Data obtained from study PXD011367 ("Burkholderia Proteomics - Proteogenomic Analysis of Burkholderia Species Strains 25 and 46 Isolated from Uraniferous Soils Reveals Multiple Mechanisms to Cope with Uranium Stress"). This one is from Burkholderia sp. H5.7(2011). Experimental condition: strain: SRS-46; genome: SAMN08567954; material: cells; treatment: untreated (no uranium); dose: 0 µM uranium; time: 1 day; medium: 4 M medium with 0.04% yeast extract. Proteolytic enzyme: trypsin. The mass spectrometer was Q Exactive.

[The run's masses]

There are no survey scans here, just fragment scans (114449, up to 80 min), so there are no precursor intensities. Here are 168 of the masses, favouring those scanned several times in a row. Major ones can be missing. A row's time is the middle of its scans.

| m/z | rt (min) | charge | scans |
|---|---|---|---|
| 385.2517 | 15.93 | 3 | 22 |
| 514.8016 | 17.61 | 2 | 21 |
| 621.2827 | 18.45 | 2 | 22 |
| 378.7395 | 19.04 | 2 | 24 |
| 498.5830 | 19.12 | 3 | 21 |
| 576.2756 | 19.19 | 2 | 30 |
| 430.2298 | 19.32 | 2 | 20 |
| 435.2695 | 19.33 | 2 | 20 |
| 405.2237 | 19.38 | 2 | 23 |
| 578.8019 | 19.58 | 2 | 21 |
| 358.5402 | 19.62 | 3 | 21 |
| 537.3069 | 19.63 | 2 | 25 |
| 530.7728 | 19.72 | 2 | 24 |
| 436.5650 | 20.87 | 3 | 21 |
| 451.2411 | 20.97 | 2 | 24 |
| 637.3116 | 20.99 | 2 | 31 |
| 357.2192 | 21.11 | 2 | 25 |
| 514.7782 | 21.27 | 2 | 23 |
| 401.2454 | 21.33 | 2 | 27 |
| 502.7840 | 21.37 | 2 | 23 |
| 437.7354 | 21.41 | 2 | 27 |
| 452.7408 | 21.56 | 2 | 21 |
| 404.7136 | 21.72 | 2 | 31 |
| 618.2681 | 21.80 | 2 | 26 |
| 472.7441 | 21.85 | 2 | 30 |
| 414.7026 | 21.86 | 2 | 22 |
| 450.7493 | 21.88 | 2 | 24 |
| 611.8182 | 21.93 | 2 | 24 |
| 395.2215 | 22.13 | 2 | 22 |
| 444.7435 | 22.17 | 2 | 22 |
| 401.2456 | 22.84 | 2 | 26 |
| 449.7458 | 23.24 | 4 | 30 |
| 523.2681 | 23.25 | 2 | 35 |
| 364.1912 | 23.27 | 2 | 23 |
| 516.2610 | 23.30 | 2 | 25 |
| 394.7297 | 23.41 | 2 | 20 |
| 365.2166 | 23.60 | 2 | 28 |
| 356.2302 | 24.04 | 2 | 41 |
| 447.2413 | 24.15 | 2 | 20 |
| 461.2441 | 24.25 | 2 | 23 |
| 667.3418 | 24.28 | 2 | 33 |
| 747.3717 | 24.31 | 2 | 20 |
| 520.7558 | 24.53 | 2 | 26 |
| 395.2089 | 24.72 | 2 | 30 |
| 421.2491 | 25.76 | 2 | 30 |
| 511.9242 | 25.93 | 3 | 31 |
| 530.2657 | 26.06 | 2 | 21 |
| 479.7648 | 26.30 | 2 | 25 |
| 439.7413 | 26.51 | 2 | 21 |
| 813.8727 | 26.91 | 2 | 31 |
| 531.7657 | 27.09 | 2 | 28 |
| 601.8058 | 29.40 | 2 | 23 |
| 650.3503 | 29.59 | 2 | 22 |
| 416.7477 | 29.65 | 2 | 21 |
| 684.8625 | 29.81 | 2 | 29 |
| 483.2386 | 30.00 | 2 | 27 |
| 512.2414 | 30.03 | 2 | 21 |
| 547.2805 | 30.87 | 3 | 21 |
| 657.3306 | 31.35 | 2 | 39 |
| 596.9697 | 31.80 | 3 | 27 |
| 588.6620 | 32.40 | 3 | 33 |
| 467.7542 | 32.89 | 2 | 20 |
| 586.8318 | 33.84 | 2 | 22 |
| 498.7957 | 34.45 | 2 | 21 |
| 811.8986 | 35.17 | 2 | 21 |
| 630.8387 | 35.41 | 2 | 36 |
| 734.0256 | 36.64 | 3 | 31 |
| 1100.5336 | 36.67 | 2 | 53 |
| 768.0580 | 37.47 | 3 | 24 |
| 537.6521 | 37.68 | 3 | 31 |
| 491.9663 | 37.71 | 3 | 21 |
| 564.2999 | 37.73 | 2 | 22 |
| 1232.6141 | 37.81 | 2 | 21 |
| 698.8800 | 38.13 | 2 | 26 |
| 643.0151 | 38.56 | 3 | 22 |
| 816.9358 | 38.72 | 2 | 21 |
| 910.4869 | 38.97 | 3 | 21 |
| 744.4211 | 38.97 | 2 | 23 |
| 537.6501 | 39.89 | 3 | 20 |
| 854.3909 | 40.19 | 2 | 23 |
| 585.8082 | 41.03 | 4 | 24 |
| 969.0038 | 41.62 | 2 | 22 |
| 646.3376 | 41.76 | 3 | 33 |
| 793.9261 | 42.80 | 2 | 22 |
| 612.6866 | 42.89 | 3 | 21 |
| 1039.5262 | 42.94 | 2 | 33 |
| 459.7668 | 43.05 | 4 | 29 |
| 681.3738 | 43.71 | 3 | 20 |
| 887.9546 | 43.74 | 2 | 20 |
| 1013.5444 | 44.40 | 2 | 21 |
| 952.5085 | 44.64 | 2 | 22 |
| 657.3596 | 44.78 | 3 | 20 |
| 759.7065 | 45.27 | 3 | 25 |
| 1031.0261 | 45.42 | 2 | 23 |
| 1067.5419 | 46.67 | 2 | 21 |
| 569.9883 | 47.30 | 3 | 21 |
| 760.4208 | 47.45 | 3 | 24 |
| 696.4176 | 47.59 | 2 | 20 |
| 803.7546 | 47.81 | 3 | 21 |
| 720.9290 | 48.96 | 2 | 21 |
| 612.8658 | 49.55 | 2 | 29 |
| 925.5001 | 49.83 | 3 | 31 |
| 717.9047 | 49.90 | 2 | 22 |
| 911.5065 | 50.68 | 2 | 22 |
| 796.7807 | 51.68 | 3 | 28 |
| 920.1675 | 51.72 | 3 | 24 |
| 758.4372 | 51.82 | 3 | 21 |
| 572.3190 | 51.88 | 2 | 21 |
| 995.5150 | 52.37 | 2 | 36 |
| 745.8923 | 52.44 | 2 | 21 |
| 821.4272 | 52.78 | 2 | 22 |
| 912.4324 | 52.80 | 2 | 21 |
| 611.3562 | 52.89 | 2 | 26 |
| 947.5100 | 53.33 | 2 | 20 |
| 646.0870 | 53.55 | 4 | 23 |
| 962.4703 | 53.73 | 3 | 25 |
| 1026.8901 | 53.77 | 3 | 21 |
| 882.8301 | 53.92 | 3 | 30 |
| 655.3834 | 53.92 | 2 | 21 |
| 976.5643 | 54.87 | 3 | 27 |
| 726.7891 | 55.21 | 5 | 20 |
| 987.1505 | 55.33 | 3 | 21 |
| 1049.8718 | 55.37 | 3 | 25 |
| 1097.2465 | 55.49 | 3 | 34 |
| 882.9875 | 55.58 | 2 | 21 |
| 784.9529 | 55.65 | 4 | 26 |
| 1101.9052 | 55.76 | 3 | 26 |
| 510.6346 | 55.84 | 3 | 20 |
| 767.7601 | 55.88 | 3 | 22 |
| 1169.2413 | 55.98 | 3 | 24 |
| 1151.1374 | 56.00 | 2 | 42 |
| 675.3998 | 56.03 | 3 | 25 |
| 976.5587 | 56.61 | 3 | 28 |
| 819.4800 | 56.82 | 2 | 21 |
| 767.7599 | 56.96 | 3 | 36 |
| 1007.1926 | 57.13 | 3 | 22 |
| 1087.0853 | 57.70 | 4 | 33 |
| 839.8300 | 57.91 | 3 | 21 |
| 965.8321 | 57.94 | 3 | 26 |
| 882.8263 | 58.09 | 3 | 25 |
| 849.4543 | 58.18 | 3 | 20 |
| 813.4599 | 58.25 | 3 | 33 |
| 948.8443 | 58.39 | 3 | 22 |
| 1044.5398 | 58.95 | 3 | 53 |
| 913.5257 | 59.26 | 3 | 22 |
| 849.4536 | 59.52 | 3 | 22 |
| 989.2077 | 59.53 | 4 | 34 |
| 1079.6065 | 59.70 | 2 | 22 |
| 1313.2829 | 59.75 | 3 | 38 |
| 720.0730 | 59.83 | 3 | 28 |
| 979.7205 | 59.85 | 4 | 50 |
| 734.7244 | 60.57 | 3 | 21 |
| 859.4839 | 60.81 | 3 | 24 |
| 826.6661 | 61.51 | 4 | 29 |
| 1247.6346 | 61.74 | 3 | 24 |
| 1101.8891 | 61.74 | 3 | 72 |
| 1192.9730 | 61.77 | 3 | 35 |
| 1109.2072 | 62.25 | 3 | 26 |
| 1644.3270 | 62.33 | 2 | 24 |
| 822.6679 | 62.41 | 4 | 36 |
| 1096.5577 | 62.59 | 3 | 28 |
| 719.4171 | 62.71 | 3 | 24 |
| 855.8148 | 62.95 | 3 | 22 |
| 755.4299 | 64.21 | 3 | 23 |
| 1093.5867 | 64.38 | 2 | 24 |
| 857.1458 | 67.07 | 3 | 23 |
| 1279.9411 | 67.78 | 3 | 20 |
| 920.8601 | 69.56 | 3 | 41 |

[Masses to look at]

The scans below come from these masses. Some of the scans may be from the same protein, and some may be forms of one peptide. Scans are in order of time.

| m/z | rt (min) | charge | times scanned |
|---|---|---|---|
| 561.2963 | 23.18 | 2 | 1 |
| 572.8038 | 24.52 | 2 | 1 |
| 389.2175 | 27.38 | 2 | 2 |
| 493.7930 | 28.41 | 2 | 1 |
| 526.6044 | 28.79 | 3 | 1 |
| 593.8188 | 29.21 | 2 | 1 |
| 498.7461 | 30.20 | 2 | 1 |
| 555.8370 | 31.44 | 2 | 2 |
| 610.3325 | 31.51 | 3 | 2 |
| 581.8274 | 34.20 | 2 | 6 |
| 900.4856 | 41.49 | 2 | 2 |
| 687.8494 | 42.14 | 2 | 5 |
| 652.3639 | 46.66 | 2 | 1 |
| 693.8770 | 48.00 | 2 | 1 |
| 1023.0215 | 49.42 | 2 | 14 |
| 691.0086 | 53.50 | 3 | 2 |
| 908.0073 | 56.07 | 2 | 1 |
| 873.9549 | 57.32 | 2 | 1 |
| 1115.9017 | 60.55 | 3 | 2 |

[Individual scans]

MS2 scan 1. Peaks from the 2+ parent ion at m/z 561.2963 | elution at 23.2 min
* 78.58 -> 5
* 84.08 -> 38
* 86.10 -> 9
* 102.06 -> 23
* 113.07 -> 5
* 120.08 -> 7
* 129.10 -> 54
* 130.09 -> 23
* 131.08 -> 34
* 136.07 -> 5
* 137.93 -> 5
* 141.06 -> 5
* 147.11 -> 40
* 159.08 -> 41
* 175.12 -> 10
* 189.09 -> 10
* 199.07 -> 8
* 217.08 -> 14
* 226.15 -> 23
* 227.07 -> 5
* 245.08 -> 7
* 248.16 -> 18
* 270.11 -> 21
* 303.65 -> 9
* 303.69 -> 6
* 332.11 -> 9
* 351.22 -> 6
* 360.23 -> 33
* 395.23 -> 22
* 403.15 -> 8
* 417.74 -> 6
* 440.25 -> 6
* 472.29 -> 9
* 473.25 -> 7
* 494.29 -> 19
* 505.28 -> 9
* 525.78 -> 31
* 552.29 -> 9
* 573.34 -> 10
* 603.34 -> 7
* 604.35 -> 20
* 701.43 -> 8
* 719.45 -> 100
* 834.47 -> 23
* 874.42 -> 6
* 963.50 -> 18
Peak identities: {"immonium K-NH3": 84.08, "immonium E": 102.06, "immonium F": 120.08, "y1-H2O+": 129.10, "y1-NH3+": 130.09, "a2+": 131.08, "b2-H2O+": 141.06, "y1+": 147.11, "b2+": 159.08, "SE-CO internal": 189.09, "SE-H2O internal": 199.07, "SE internal": 217.08, "PK internal": 226.15, "ED-H2O internal": 227.07, "ED internal": 245.08, "y2+": 248.16, "b3-H2O+": 270.11, "SED internal": 332.11, "y6-H2O++": 351.22, "y6++": 360.23, "y3+": 395.23, "b4+": 403.15, "y7++": 417.74, "DPKV internal": 440.25, "PKVF internal": 472.29, "y8-H2O++": 473.25, "y4+": 494.29, "y9++": 525.78, "p-H2O++": 552.29, "PKVFT internal": 573.34, "y6-H2O+": 701.43, "y6+": 719.45, "y7+": 834.47}
First choice: ASEDPKVFTK
Confidence in the match: almost certain
Lower-ranked matches: n/a
Source protein: OsmC family protein (C5615_03645, A0A2S8J2Y1, Burkholderia cepacia)

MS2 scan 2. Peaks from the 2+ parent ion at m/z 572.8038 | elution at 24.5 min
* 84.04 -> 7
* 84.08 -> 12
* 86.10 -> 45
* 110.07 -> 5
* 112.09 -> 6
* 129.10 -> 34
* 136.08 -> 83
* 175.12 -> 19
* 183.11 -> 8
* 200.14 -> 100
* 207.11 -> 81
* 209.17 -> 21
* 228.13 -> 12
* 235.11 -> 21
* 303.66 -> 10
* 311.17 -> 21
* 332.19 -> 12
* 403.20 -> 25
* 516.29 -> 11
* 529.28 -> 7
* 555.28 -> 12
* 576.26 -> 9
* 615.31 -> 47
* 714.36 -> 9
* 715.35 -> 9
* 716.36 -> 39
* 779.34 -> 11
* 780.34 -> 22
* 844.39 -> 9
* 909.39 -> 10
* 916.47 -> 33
Peak identities: no assignments
First choice: no peptide assigned

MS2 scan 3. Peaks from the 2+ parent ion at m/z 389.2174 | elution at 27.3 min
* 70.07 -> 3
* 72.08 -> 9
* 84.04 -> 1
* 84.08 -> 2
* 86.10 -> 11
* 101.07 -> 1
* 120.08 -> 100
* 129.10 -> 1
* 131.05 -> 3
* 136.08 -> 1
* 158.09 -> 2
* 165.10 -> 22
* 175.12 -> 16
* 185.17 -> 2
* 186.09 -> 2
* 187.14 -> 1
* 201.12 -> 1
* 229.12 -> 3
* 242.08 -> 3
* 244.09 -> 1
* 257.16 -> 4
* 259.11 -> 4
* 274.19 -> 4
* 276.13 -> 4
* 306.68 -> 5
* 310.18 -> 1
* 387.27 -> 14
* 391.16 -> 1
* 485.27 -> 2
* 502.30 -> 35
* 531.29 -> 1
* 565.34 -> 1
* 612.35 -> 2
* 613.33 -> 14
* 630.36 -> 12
Peak identities: {"immonium V": 72.08, "immonium L/I": 86.10, "immonium F": 120.08, "y1-NH3+": 158.09, "y1+": 175.12, "GAD internal": 244.09, "b3+": 276.13, "y6-H2O++": 306.68, "y3+": 387.27, "b4+": 391.16, "y4-NH3+": 485.27, "y4+": 502.30, "y6-H2O+": 612.35, "y6-NH3+": 613.33, "y6+": 630.36}
First choice: FGADVIR
Confidence in the match: about even
Lower-ranked matches: FGADVLR, about even
The I/L forms fit the peaks equally well.
Source protein: Acyl-CoA transferase (WT26_02905, A0A1B4PM44, Burkholderia cepacia)

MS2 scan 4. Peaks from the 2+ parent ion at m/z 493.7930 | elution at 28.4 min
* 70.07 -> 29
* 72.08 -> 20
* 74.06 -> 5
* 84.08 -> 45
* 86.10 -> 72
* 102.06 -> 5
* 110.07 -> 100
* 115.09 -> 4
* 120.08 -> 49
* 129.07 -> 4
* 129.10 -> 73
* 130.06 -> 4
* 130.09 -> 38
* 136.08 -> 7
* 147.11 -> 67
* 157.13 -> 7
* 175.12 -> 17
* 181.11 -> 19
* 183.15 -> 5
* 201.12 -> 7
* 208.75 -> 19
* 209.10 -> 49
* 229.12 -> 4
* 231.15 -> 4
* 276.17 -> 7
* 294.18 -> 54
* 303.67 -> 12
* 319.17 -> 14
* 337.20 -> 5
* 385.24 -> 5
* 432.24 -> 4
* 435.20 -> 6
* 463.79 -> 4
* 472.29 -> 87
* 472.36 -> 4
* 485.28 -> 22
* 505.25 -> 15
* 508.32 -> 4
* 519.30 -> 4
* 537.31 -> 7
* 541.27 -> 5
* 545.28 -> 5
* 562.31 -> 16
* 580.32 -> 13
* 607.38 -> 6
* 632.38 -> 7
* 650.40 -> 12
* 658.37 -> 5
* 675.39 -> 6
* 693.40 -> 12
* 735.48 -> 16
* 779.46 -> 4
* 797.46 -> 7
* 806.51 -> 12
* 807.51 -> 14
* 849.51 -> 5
Peak identities: {"immonium V": 72.08, "immonium T": 74.06, "immonium K-NH3": 84.08, "immonium L/I": 86.10, "immonium H": 110.07, "immonium F": 120.08, "y1-H2O+": 129.10, "y1-NH3+": 130.09, "y1+": 147.11, "a2+": 181.11, "VT internal": 201.12, "b2+": 209.10, "y2-H2O+": 276.17, "y2+": 294.18, "p-NH3++": 485.28, "y4+": 508.32, "b5-H2O+": 562.31, "b5+": 580.32, "y5+": 607.38, "b6-H2O+": 675.39, "b6+": 693.40, "y7+": 849.51}
First choice: HAK[+43.0058]VTIFK
Confidence in the match: about even
Lower-ranked matches: [+43.0058]-HAKVTIFK, less likely
Positional isomers that this scan does not fully resolve.
Source protein: Large ribosomal subunit protein bL21 (rplU, A0A102HCV3, Burkholderia ubonensis), if the peptide is right

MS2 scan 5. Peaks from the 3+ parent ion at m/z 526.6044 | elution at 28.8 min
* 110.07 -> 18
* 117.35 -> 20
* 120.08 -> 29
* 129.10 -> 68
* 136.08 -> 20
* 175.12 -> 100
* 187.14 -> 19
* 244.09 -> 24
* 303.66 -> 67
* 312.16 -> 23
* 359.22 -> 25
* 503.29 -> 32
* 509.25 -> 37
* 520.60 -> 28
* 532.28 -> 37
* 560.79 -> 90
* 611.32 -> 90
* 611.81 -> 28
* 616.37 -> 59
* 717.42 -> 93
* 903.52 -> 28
Peak identities: {"y1+": 175.12, "y6++": 359.22, "y4+": 503.29, "p-H2O+++": 520.60, "y9++": 532.28, "y10++": 560.79, "y11++": 611.32, "y5+": 616.37, "y6+": 717.42, "y8+": 903.52}
First choice: QEVTGC[+57.0215]SVTLKAER
Confidence in the match: almost certain
Lower-ranked matches: n/a
Source protein: OsmC family protein (C5615_03645, A0A2S8J2Y1, Burkholderia cepacia)

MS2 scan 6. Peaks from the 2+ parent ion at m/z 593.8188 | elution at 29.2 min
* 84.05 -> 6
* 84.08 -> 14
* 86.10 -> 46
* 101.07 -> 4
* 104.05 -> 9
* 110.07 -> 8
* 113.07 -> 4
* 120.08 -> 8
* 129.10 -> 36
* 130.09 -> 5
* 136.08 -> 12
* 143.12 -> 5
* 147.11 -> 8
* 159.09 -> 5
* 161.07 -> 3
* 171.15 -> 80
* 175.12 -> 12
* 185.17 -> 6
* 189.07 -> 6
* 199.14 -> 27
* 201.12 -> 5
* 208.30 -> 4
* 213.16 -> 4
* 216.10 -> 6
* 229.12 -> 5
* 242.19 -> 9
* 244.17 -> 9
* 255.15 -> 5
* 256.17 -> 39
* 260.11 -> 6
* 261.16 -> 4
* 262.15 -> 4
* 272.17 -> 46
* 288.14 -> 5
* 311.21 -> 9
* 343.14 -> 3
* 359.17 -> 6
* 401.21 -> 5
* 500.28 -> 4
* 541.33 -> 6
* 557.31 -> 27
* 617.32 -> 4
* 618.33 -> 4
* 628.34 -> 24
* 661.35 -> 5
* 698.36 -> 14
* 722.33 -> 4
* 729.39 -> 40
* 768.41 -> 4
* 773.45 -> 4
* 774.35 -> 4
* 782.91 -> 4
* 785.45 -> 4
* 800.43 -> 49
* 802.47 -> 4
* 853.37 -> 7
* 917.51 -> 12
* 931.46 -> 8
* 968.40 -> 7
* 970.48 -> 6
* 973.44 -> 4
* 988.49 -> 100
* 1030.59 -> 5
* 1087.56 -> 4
Peak identities: {"immonium E-H2O": 84.05, "immonium M": 104.05, "GM-CO internal": 161.07, "a2+": 171.15, "y1+": 175.12, "GM internal": 189.07, "b2+": 199.14, "VE-CO internal": 201.12, "VE internal": 229.12, "y2-NH3+": 255.15, "b3+": 256.17, "GMA internal": 260.11, "y2+": 272.17, "VGM internal": 288.14, "y3+": 401.21, "y4+": 500.28, "y5+": 557.31, "y6+": 628.34, "y7+": 729.39, "b9-H2O+": 768.41, "y8+": 800.43, "y9+": 931.46, "y10-H2O+": 970.48, "y10+": 988.49, "y11+": 1087.56}
First choice: VVGMATAGVEPR
Confidence in the match: almost certain
Lower-ranked matches: n/a
Source protein: Beta-ketoadipyl CoA thiolase (WJ68_08500, A0ABD4E5J2, Burkholderia ubonensis)

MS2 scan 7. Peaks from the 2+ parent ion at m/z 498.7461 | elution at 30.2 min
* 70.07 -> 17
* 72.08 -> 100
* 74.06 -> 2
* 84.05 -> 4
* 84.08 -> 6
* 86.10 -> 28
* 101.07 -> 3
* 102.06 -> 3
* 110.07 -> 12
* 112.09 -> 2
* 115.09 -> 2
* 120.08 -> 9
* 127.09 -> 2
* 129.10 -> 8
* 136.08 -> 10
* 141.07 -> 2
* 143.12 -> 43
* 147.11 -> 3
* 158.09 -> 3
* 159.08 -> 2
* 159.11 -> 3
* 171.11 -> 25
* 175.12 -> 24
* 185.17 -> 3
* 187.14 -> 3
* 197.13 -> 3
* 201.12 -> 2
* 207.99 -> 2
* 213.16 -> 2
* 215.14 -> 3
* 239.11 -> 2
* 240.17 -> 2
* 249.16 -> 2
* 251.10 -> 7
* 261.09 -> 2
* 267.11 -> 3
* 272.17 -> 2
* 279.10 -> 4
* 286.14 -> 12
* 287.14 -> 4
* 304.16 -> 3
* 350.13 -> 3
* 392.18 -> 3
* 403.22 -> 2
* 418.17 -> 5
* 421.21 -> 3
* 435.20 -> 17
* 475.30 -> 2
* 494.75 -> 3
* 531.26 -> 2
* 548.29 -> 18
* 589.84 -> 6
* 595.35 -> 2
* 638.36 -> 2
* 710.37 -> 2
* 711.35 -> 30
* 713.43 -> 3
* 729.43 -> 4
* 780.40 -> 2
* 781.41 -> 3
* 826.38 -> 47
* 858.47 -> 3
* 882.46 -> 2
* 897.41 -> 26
Peak identities: {"immonium V": 72.08, "immonium T": 74.06, "immonium K-NH3": 84.08, "immonium F": 120.08, "y1-H2O+": 129.10, "TG-H2O internal": 141.07, "a2+": 143.12, "y1+": 147.11, "TG internal": 159.08, "b2+": 171.11, "b3+": 286.14, "y6+": 711.35, "y7+": 826.38, "y8+": 897.41}
First choice: VADC[+57.0215]FTGVK
Confidence in the match: about even
Lower-ranked matches: n/a
Source protein: YbaK/aminoacyl-tRNA synthetase-associated domain-containing protein (WK53_24735, A0AAW3NJD3, Burkholderia ubonensis), if the peptide is right

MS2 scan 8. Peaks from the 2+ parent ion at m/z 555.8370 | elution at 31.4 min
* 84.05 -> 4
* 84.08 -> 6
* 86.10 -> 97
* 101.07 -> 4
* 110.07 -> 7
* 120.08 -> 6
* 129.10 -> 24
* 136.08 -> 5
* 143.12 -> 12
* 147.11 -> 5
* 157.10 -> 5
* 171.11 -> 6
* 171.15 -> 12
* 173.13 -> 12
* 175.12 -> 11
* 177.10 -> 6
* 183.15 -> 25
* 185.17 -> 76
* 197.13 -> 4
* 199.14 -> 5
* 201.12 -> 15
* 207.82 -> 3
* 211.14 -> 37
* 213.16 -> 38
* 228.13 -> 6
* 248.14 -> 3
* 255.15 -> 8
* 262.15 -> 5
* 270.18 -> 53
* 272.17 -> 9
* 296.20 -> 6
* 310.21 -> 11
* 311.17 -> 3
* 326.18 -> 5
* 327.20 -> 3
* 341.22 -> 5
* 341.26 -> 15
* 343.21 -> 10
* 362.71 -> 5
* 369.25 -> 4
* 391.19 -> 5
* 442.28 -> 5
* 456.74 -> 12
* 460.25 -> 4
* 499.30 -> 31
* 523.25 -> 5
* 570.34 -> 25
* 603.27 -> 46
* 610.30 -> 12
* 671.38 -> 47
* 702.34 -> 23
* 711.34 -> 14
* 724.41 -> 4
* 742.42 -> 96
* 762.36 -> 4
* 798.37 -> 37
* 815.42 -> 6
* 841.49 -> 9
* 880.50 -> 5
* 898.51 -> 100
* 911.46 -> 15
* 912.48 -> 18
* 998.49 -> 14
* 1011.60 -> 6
Peak identities: {"immonium L/I": 86.10, "GV-CO internal": 129.10, "LG-CO internal": 143.12, "GV internal": 157.10, "LG internal": 171.11, "y1+": 175.12, "a2+": 185.17, "b2+": 213.16, "GVA internal": 228.13, "y2-NH3+": 255.15, "b3+": 270.18, "y2+": 272.17, "y3-NH3+": 326.18, "LGVA internal": 341.22, "a4+": 341.26, "y3+": 343.21, "y8-H2O++": 362.71, "b4+": 369.25, "y4+": 442.28, "y5+": 499.30, "y6+": 570.34, "y7+": 671.38, "y8-H2O+": 724.41, "y8+": 742.42, "y9+": 841.49, "y10-H2O+": 880.50, "y10+": 898.51, "y11+": 1011.60}
First choice: VLGVATAGVAPR
Confidence in the match: almost certain
Lower-ranked matches: n/a
Source protein: a variant or close relative of Beta-ketoadipyl CoA thiolase (WJ68_08500, A0ABD4E5J2, Burkholderia ubonensis)
Probably mixed in: VVPIVPDESR (2+, m/z 555.81): b2+ 199.14, y2+ 262.15, b3+ 296.20, y3+ 391.19, y5+ 603.27, y6+ 702.34, y8+ 912.48

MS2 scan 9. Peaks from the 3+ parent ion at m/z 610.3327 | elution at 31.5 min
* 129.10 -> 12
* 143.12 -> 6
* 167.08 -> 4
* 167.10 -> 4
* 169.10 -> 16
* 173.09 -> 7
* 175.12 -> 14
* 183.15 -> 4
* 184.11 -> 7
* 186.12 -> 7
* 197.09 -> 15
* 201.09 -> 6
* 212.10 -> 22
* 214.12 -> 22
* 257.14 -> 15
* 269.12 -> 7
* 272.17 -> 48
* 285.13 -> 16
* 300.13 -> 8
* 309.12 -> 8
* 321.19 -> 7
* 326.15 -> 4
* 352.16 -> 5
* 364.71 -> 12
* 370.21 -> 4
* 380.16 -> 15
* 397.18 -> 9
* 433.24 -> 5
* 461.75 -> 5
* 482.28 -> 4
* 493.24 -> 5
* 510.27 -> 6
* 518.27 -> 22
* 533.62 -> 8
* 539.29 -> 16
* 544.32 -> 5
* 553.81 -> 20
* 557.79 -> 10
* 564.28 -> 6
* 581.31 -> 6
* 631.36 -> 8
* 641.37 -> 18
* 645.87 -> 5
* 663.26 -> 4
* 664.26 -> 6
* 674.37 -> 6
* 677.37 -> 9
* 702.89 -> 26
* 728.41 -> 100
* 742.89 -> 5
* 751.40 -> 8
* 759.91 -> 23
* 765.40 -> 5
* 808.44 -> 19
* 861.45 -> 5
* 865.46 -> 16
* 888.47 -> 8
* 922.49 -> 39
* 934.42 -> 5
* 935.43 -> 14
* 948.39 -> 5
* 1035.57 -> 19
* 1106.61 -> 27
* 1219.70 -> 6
Peak identities: {"y1+": 175.12, "NP-CO internal": 184.11, "a2+": 186.12, "b2-NH3+": 197.09, "NP internal": 212.10, "b2+": 214.12, "PNG internal": 269.12, "NGGA internal": 300.13, "NPN internal": 326.15, "y8++": 364.71, "PNGGA internal": 397.18, "y9++": 433.24, "y10++": 461.75, "PNGGAI internal": 510.27, "y6+": 518.27, "y18+++": 539.29, "y12++": 553.81, "y7+": 631.36, "y14++": 645.87, "y15++": 674.37, "y16++": 702.89, "y8+": 728.41, "y17-NH3++": 751.40, "y17++": 759.91, "y18++": 808.44, "y9+": 865.46, "y10+": 922.49, "y11+": 1035.57, "y12+": 1106.61, "y13+": 1219.70}
First choice: VNPNGGAIALGHPLGASGAR
Confidence in the match: almost certain
Lower-ranked matches: n/a
Source protein: Beta-ketoadipyl CoA thiolase (WJ68_08500, A0ABD4E5J2, Burkholderia ubonensis)

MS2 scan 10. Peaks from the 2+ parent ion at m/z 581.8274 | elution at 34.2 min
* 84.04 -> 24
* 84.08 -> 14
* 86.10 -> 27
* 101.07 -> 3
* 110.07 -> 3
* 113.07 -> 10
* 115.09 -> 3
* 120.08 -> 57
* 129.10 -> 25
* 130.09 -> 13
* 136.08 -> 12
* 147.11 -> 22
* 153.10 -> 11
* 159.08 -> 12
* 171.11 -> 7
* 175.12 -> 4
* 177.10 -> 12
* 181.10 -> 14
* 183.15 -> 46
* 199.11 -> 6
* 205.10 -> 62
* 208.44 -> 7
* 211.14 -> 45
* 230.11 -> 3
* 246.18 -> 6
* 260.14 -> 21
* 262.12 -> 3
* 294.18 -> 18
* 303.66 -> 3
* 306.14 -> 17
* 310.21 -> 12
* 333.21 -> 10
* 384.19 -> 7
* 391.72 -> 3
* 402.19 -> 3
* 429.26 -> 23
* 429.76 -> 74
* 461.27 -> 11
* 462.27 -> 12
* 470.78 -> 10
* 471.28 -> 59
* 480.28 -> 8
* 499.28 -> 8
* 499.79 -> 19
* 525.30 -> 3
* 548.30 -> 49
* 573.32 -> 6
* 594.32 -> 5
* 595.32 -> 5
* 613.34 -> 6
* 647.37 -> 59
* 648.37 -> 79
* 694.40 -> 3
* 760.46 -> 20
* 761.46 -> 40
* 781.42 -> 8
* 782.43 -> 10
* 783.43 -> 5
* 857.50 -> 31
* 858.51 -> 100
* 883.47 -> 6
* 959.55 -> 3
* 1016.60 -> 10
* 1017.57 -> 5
Peak identities: {"immonium K-NH3": 84.08, "immonium L/I": 86.10, "immonium F": 120.08, "y1-H2O+": 129.10, "y1-NH3+": 130.09, "y1+": 147.11, "GT internal": 159.08, "TP-CO internal": 171.11, "a2+": 177.10, "TP-H2O internal": 181.10, "PL-CO internal": 183.15, "TP internal": 199.11, "b2+": 205.10, "PL internal": 211.14, "y2+": 246.18, "b3+": 306.14, "PLV internal": 310.21, "y3+": 333.21, "y9++": 429.26, "y5+": 461.27, "y10-H2O++": 470.78, "y11-H2O++": 499.28, "PLVSGA internal": 525.30, "y6+": 548.30, "y7+": 647.37, "y8+": 760.46, "y9+": 857.50}
First choice: FGTPLVSGASVK
Confidence in the match: almost certain
Lower-ranked matches: n/a
Source protein: Large ribosomal subunit protein bL21 (rplU, A0A102HCV3, Burkholderia ubonensis)

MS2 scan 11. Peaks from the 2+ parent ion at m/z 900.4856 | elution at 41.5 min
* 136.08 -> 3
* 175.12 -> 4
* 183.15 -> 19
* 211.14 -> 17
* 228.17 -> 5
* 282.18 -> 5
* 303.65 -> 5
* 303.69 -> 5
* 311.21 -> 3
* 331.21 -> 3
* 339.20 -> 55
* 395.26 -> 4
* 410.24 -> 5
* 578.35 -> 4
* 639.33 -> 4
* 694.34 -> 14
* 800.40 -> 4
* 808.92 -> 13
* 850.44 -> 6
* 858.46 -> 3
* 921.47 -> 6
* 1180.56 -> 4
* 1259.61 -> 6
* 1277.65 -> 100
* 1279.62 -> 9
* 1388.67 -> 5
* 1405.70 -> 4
Peak identities: {"immonium Y": 136.08, "y1+": 175.12, "LP-CO internal": 183.15, "LP internal": 211.14, "b3+": 282.18, "y3+": 331.21, "PLQ internal": 339.20, "b4+": 395.26, "y13++": 639.33, "y14-H2O++": 694.34, "y8+": 850.44, "y9+": 921.47, "y13+": 1277.65, "y14-NH3+": 1388.67, "y14+": 1405.70}
First choice: ALPLQPTGTAGEYVAGVR
Confidence in the match: highly likely
Lower-ranked matches: n/a
Source protein: IMP dehydrogenase (WK67_29130, A0AAU8UJF1, Burkholderia ubonensis)

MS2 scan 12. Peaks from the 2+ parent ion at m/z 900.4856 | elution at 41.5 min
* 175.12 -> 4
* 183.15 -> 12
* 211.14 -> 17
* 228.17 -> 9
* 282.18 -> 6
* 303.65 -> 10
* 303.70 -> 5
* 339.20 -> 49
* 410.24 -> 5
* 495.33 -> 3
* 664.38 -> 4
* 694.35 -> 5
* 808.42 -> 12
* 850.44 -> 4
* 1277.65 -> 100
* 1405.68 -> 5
Same precursor as scan 11 and at about the same time. Recurring here: scan 11's b3+, y1+, y8+, y13+ and y14+.
Peak identities: {"y1+": 175.12, "LP-CO internal": 183.15, "LP internal": 211.14, "b3+": 282.18, "PLQ internal": 339.20, "y6+": 664.38, "y14-H2O++": 694.35, "y16++": 808.42, "y8+": 850.44, "y13+": 1277.65, "y14+": 1405.68}
First choice: ALPLQPTGTAGEYVAGVR
Confidence in the match: highly likely
Lower-ranked matches: n/a
Source protein: IMP dehydrogenase (WK67_29130, A0AAU8UJF1, Burkholderia ubonensis)

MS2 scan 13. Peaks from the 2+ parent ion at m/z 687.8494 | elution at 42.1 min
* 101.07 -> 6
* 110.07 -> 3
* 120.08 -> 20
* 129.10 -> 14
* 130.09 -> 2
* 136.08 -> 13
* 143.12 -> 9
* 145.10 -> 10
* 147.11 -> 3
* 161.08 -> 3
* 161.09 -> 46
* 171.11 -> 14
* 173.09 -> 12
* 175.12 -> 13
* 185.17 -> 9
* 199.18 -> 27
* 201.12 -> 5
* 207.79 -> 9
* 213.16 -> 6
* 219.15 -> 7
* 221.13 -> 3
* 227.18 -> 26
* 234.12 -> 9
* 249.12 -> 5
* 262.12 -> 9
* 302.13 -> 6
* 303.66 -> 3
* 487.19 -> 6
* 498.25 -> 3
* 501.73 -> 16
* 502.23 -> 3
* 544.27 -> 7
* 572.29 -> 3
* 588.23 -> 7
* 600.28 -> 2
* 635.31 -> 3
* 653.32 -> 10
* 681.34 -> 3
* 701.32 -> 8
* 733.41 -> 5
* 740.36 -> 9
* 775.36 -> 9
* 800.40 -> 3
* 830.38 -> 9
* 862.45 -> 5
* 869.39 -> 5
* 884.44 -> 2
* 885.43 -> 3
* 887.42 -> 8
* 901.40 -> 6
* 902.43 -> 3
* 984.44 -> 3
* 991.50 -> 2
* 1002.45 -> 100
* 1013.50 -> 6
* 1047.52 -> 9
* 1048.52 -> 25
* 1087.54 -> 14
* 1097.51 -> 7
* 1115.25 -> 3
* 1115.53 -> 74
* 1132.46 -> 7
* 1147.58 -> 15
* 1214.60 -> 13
Peak identities: {"immonium H": 110.07, "immonium F": 120.08, "VA-CO internal": 143.12, "a2+": 145.10, "y2+": 161.09, "VA internal": 171.11, "b2+": 173.09, "IV-CO internal": 185.17, "IV internal": 213.16, "b3+": 302.13, "HSFD internal": 487.19, "b9++": 501.73, "b6-H2O+": 635.31, "b6+": 653.32, "b7+": 740.36, "b8+": 887.42, "b9-H2O+": 984.44, "b9+": 1002.45, "a10+": 1087.54, "b10-H2O+": 1097.51, "b10+": 1115.53, "b11+": 1214.60}
First choice: TAELTHSFDIVAA
Confidence in the match: almost certain
Lower-ranked matches: n/a
Source protein: OsmC family protein (C5615_03645, A0A2S8J2Y1, Burkholderia cepacia)

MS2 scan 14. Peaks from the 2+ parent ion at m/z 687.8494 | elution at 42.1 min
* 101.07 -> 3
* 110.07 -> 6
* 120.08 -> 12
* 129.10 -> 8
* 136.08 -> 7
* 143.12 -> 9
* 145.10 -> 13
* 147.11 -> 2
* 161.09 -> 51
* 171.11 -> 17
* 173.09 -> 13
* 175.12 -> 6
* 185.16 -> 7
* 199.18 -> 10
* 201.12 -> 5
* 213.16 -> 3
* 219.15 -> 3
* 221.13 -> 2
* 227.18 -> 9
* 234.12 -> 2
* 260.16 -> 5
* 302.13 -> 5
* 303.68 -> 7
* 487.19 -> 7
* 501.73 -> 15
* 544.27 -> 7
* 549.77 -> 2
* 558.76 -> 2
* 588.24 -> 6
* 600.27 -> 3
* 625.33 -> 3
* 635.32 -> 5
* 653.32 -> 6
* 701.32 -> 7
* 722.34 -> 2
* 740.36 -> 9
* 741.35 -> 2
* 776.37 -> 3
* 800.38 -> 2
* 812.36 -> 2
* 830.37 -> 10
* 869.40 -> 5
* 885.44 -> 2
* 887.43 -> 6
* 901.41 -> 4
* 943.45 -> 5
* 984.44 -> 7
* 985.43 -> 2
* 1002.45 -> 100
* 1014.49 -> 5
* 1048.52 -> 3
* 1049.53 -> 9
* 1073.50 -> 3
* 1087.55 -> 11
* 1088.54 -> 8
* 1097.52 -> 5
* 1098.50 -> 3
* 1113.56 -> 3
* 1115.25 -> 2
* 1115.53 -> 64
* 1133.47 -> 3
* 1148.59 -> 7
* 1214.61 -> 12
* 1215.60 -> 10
Same precursor as scan 13 and at about the same time. The peaks in common include scan 13's b6+, b7+, b8+, b9+, b9++, b10+, b11+ and y2+.
Peak identities: {"immonium H": 110.07, "immonium F": 120.08, "VA-CO internal": 143.12, "a2+": 145.10, "y2+": 161.09, "VA internal": 171.11, "b2+": 173.09, "IV-CO internal": 185.16, "IV internal": 213.16, "y3+": 260.16, "b3+": 302.13, "HSFD internal": 487.19, "b9++": 501.73, "a6+": 625.33, "b6-H2O+": 635.32, "b6+": 653.32, "b7-H2O+": 722.34, "b7+": 740.36, "b8-H2O+": 869.40, "b8+": 887.43, "b9-H2O+": 984.44, "b9+": 1002.45, "a10+": 1087.55, "b10-H2O+": 1097.52, "b10+": 1115.53, "b11+": 1214.61}
First choice: TAELTHSFDIVAA
Confidence in the match: almost certain
Lower-ranked matches: n/a
Source protein: OsmC family protein (C5615_03645, A0A2S8J2Y1, Burkholderia cepacia)

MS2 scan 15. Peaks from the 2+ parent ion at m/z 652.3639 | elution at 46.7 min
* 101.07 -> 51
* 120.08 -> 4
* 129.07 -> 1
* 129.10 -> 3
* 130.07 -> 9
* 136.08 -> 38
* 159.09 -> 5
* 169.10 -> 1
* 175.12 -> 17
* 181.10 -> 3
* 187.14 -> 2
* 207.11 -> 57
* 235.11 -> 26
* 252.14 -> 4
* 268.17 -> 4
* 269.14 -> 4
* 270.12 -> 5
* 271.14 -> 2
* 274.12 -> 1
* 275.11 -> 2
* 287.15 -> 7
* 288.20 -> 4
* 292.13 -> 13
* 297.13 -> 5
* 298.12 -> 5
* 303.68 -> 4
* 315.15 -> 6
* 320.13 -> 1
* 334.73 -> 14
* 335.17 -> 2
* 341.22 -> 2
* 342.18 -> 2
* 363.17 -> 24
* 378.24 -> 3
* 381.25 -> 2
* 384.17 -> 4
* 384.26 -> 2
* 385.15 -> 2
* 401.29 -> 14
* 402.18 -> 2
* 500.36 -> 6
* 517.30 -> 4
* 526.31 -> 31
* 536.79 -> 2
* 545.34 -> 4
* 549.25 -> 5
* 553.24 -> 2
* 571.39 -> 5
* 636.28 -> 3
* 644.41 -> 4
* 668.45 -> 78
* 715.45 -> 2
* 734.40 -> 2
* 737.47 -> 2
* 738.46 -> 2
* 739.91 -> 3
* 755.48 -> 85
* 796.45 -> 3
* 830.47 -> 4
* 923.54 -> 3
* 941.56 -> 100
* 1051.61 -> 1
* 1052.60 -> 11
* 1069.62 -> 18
Peak identities: {"immonium Q": 101.07, "immonium Y": 136.08, "immonium W": 159.09, "PA internal": 169.10, "y1+": 175.12, "a2+": 207.11, "b2+": 235.11, "PAV internal": 268.17, "WS internal": 274.12, "QW-CO internal": 287.15, "y2+": 288.20, "YQ internal": 292.13, "QW internal": 315.15, "y6++": 334.73, "a3+": 335.17, "b3+": 363.17, "y7++": 378.24, "PAVL internal": 381.25, "QWS-H2O internal": 384.17, "y3-NH3+": 384.26, "y3+": 401.29, "QWS internal": 402.18, "y4+": 500.36, "y9-H2O++": 526.31, "b4+": 549.25, "y5+": 571.39, "b5+": 636.28, "y6+": 668.45, "y7-H2O+": 737.47, "y7-NH3+": 738.46, "y7+": 755.48, "y8+": 941.56, "y9-H2O+": 1051.61, "y9-NH3+": 1052.60, "y9+": 1069.62}
First choice: AYQWSPAVLLR
Confidence in the match: almost certain
Lower-ranked matches: n/a
Source protein: OmpW family protein (CO711_10240, A0ABN5CR87, Burkholderia cepacia)

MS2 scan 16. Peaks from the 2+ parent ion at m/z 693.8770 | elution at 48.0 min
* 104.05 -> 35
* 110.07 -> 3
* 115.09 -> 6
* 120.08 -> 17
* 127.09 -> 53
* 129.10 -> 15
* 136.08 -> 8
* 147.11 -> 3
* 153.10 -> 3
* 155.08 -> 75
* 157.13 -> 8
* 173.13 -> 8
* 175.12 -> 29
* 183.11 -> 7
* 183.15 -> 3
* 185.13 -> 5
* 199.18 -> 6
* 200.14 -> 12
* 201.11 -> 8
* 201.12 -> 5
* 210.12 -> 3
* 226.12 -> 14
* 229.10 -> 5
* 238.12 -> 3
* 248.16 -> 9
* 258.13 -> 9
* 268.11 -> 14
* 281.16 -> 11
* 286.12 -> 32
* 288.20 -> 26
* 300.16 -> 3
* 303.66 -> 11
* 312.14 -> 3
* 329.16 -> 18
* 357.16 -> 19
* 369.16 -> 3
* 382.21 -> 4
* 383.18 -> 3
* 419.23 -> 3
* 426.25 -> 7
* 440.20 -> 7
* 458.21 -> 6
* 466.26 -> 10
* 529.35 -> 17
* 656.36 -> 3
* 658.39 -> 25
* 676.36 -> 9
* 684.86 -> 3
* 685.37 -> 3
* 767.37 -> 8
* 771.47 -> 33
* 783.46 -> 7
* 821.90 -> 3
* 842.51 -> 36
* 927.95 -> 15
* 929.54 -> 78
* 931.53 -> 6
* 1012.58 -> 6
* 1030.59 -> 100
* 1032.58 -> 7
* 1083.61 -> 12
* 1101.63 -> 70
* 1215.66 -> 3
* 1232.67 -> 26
Peak identities: {"immonium M": 104.05, "a2+": 127.09, "b2+": 155.08, "AL-CO internal": 157.13, "y1+": 175.12, "AL internal": 185.13, "PM-CO internal": 201.11, "PM internal": 229.10, "a3+": 258.13, "b3-H2O+": 268.11, "b3+": 286.12, "y2+": 288.20, "a4+": 329.16, "b4+": 357.16, "b5-H2O+": 440.20, "b5+": 458.21, "y4+": 529.35, "y12-H2O++": 656.36, "y5+": 658.39, "y6+": 771.47, "y7+": 842.51, "y8+": 929.54, "y9-H2O+": 1012.58, "y9+": 1030.59, "y10-H2O+": 1083.61, "y10+": 1101.63, "y11+": 1232.67}
First choice: GPMATSALEQLLR
Confidence in the match: almost certain
Lower-ranked matches: n/a
Source protein: Iron-sulfur cluster carrier protein (DM43_5254, A0AA88ZBG2, Burkholderia cepacia)

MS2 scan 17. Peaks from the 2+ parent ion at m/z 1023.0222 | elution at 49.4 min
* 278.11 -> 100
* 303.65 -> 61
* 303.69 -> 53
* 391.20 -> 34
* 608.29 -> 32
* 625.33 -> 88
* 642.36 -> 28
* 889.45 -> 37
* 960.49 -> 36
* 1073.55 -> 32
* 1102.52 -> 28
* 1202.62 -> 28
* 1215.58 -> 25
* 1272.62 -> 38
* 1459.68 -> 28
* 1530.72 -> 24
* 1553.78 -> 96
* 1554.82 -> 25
Peak identities: no assignments
First choice: no peptide assigned

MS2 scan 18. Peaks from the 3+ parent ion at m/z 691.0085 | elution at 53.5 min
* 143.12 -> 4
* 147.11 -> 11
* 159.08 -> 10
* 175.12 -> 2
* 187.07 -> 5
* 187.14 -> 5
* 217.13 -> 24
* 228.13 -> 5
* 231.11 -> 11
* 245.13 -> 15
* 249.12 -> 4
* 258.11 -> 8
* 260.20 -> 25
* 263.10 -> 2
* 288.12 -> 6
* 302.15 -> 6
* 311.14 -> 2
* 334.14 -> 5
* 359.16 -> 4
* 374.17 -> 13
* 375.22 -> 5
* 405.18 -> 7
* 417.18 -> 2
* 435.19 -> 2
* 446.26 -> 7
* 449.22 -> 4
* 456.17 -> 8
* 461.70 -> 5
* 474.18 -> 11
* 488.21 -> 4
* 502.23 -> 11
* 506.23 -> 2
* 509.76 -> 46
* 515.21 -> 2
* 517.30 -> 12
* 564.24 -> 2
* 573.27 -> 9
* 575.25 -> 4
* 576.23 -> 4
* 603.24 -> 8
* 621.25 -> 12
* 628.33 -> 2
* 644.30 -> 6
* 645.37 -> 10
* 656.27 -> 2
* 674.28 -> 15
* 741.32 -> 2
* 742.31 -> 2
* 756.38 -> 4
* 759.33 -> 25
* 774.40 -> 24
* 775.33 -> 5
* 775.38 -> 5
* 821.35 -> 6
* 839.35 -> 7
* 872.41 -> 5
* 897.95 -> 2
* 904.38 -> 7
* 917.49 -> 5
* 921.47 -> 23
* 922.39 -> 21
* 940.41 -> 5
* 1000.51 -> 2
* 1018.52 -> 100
Peak identities: no assignments
First choice: no reliable match

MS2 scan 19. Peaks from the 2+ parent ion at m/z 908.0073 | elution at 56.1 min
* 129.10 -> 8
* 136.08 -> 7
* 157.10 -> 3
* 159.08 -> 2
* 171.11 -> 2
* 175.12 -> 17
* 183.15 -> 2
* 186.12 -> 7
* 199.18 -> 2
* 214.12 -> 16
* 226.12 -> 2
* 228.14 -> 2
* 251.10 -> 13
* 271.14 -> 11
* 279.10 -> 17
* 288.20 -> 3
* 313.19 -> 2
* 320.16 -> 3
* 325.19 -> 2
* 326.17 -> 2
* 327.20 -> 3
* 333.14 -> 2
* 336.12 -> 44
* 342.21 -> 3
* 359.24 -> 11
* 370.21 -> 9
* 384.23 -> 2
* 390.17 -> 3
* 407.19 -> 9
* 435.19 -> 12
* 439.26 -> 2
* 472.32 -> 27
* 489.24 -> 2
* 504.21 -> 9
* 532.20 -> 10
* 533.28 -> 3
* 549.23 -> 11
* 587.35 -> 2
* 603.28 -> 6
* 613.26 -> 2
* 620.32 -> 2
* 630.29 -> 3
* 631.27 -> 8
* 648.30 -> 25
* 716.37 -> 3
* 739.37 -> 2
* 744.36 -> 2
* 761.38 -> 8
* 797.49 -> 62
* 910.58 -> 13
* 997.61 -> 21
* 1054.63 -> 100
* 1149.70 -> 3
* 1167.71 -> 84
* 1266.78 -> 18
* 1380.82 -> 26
Peak identities: {"GV-CO internal": 129.10, "immonium Y": 136.08, "GV internal": 157.10, "LG internal": 171.11, "y1+": 175.12, "VN-CO internal": 186.12, "VN internal": 214.12, "a2+": 251.10, "GVN internal": 271.14, "b2+": 279.10, "y2+": 288.20, "VNV internal": 313.19, "YGV internal": 320.16, "PLD internal": 326.17, "NVL internal": 327.20, "b3+": 336.12, "y3-NH3+": 342.21, "y3+": 359.24, "GVNV internal": 370.21, "NVLG internal": 384.23, "a4+": 407.19, "b4+": 435.19, "LPLD internal": 439.26, "y4+": 472.32, "b5-NH3+": 532.20, "b5+": 549.23, "y5+": 587.35, "b6-H2O+": 630.29, "b6-NH3+": 631.27, "b6+": 648.30, "b7-NH3+": 744.36, "b7+": 761.38, "y7+": 797.49, "y8+": 910.58, "y9+": 997.61, "y10+": 1054.63, "y11-H2O+": 1149.70, "y11+": 1167.71, "y12+": 1266.78, "y13+": 1380.82}
First choice: DYGVNVLGSLPLDIAIR
Confidence in the match: almost certain
Lower-ranked matches: n/a
Source protein: Iron-sulfur cluster carrier protein (DM43_5254, A0AA88ZBG2, Burkholderia cepacia)

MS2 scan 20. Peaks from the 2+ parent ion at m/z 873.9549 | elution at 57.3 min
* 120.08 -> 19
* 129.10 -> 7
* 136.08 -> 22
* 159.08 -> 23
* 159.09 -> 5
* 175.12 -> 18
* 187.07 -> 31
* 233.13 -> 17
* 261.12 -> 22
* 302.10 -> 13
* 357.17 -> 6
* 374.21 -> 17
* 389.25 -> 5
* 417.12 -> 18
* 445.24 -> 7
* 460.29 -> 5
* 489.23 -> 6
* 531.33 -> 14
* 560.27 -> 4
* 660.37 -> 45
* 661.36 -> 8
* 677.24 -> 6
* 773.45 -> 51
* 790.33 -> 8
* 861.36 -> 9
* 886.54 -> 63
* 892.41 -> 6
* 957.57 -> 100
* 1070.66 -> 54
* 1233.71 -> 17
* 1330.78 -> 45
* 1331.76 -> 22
Peak identities: {"immonium Y": 136.08, "a2+": 159.08, "y1+": 175.12, "b2+": 187.07, "PY-CO internal": 233.13, "PY internal": 261.12, "b3+": 302.10, "PYL internal": 374.21, "y3+": 389.25, "b4+": 417.12, "PYLA internal": 445.24, "y4+": 460.29, "y5+": 531.33, "y6+": 660.37, "b6+": 677.24, "y7+": 773.45, "b7+": 790.33, "b8+": 861.36, "y8+": 886.54, "y9+": 957.57, "y10+": 1070.66, "y11+": 1233.71, "y12+": 1330.78}
First choice: DADDPYLALLEAATLR
Confidence in the match: almost certain
Lower-ranked matches: n/a
Source protein: Protein nucleotidyltransferase YdiU (ydiU, A0A0J5WMX9, Burkholderia cepacia)

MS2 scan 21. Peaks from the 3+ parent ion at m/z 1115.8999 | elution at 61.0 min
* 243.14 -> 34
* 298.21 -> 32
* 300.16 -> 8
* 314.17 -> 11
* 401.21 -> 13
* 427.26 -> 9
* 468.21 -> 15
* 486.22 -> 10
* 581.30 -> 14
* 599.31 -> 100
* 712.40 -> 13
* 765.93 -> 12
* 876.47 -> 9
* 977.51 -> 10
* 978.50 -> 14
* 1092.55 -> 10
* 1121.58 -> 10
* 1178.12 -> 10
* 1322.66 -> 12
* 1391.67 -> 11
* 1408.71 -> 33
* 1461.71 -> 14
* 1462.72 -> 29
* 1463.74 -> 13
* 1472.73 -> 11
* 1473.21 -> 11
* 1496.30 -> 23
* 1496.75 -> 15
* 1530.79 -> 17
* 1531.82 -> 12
Peak identities: no assignments
First choice: none found

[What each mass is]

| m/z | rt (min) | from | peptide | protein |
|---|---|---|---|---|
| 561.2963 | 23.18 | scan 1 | ASEDPKVFTK | OsmC family protein (A0A2S8J2Y1) |
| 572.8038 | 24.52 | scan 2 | no label | - |
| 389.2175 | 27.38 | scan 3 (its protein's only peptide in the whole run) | FGADVIR (I or L uncertain) | Acyl-CoA transferase (A0A1B4PM44) (rests on one peptide) |
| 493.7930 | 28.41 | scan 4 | HAK[+43.0058]VTIFK (uncertain) | rplU, if the peptide is right |
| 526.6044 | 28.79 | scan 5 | QEVTGC[+57.0215]SVTLKAER | OsmC family protein (A0A2S8J2Y1) |
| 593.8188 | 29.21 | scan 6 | VVGMATAGVEPR | Beta-ketoadipyl CoA thiolase (A0ABD4E5J2) |
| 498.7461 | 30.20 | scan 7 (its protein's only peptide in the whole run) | VADC[+57.0215]FTGVK (only a guess) | YbaK/aminoacyl-tRNA synthetase-associated domain-containing protein (A0AAW3NJD3), if the peptide is right (rests on one peptide) |
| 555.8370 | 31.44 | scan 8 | VLGVATAGVAPR | a variant or close relative of Beta-ketoadipyl CoA thiolase (A0ABD4E5J2) |
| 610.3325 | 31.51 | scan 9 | VNPNGGAIALGHPLGASGAR | Beta-ketoadipyl CoA thiolase (A0ABD4E5J2) |
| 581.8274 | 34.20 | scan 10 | FGTPLVSGASVK | rplU |
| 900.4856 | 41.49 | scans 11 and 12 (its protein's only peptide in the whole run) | ALPLQPTGTAGEYVAGVR | IMP dehydrogenase (A0AAU8UJF1) (rests on one peptide) |
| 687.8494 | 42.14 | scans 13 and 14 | TAELTHSFDIVAA | OsmC family protein (A0A2S8J2Y1) |
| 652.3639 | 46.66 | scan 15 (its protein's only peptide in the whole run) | AYQWSPAVLLR | OmpW family protein (A0ABN5CR87) (rests on one peptide) |
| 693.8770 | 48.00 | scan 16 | GPMATSALEQLLR | Iron-sulfur cluster carrier protein (A0AA88ZBG2) |
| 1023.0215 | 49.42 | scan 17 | no label | - |
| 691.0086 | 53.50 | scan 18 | no label | - |
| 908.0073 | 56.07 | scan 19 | DYGVNVLGSLPLDIAIR | Iron-sulfur cluster carrier protein (A0AA88ZBG2) |
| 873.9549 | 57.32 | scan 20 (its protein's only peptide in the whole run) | DADDPYLALLEAATLR | ydiU (rests on one peptide) |
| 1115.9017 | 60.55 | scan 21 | no label | - |

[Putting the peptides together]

- Scans 1, 5, 13 and 14: 3 peptides of OsmC family protein (C5615_03645, A0A2S8J2Y1, Burkholderia cepacia). These scans cover residues 81-104 and 142-154 of its 154 residues.
- Scans 6, 8 and 9: 3 peptides of Beta-ketoadipyl CoA thiolase (WJ68_08500, A0ABD4E5J2, Burkholderia ubonensis) or of its close relatives.
- Scans 16 and 19: 2 peptides of Iron-sulfur cluster carrier protein (DM43_5254, A0AA88ZBG2, Burkholderia cepacia). These scans cover residues 188-200 and 295-311 of its 363 residues.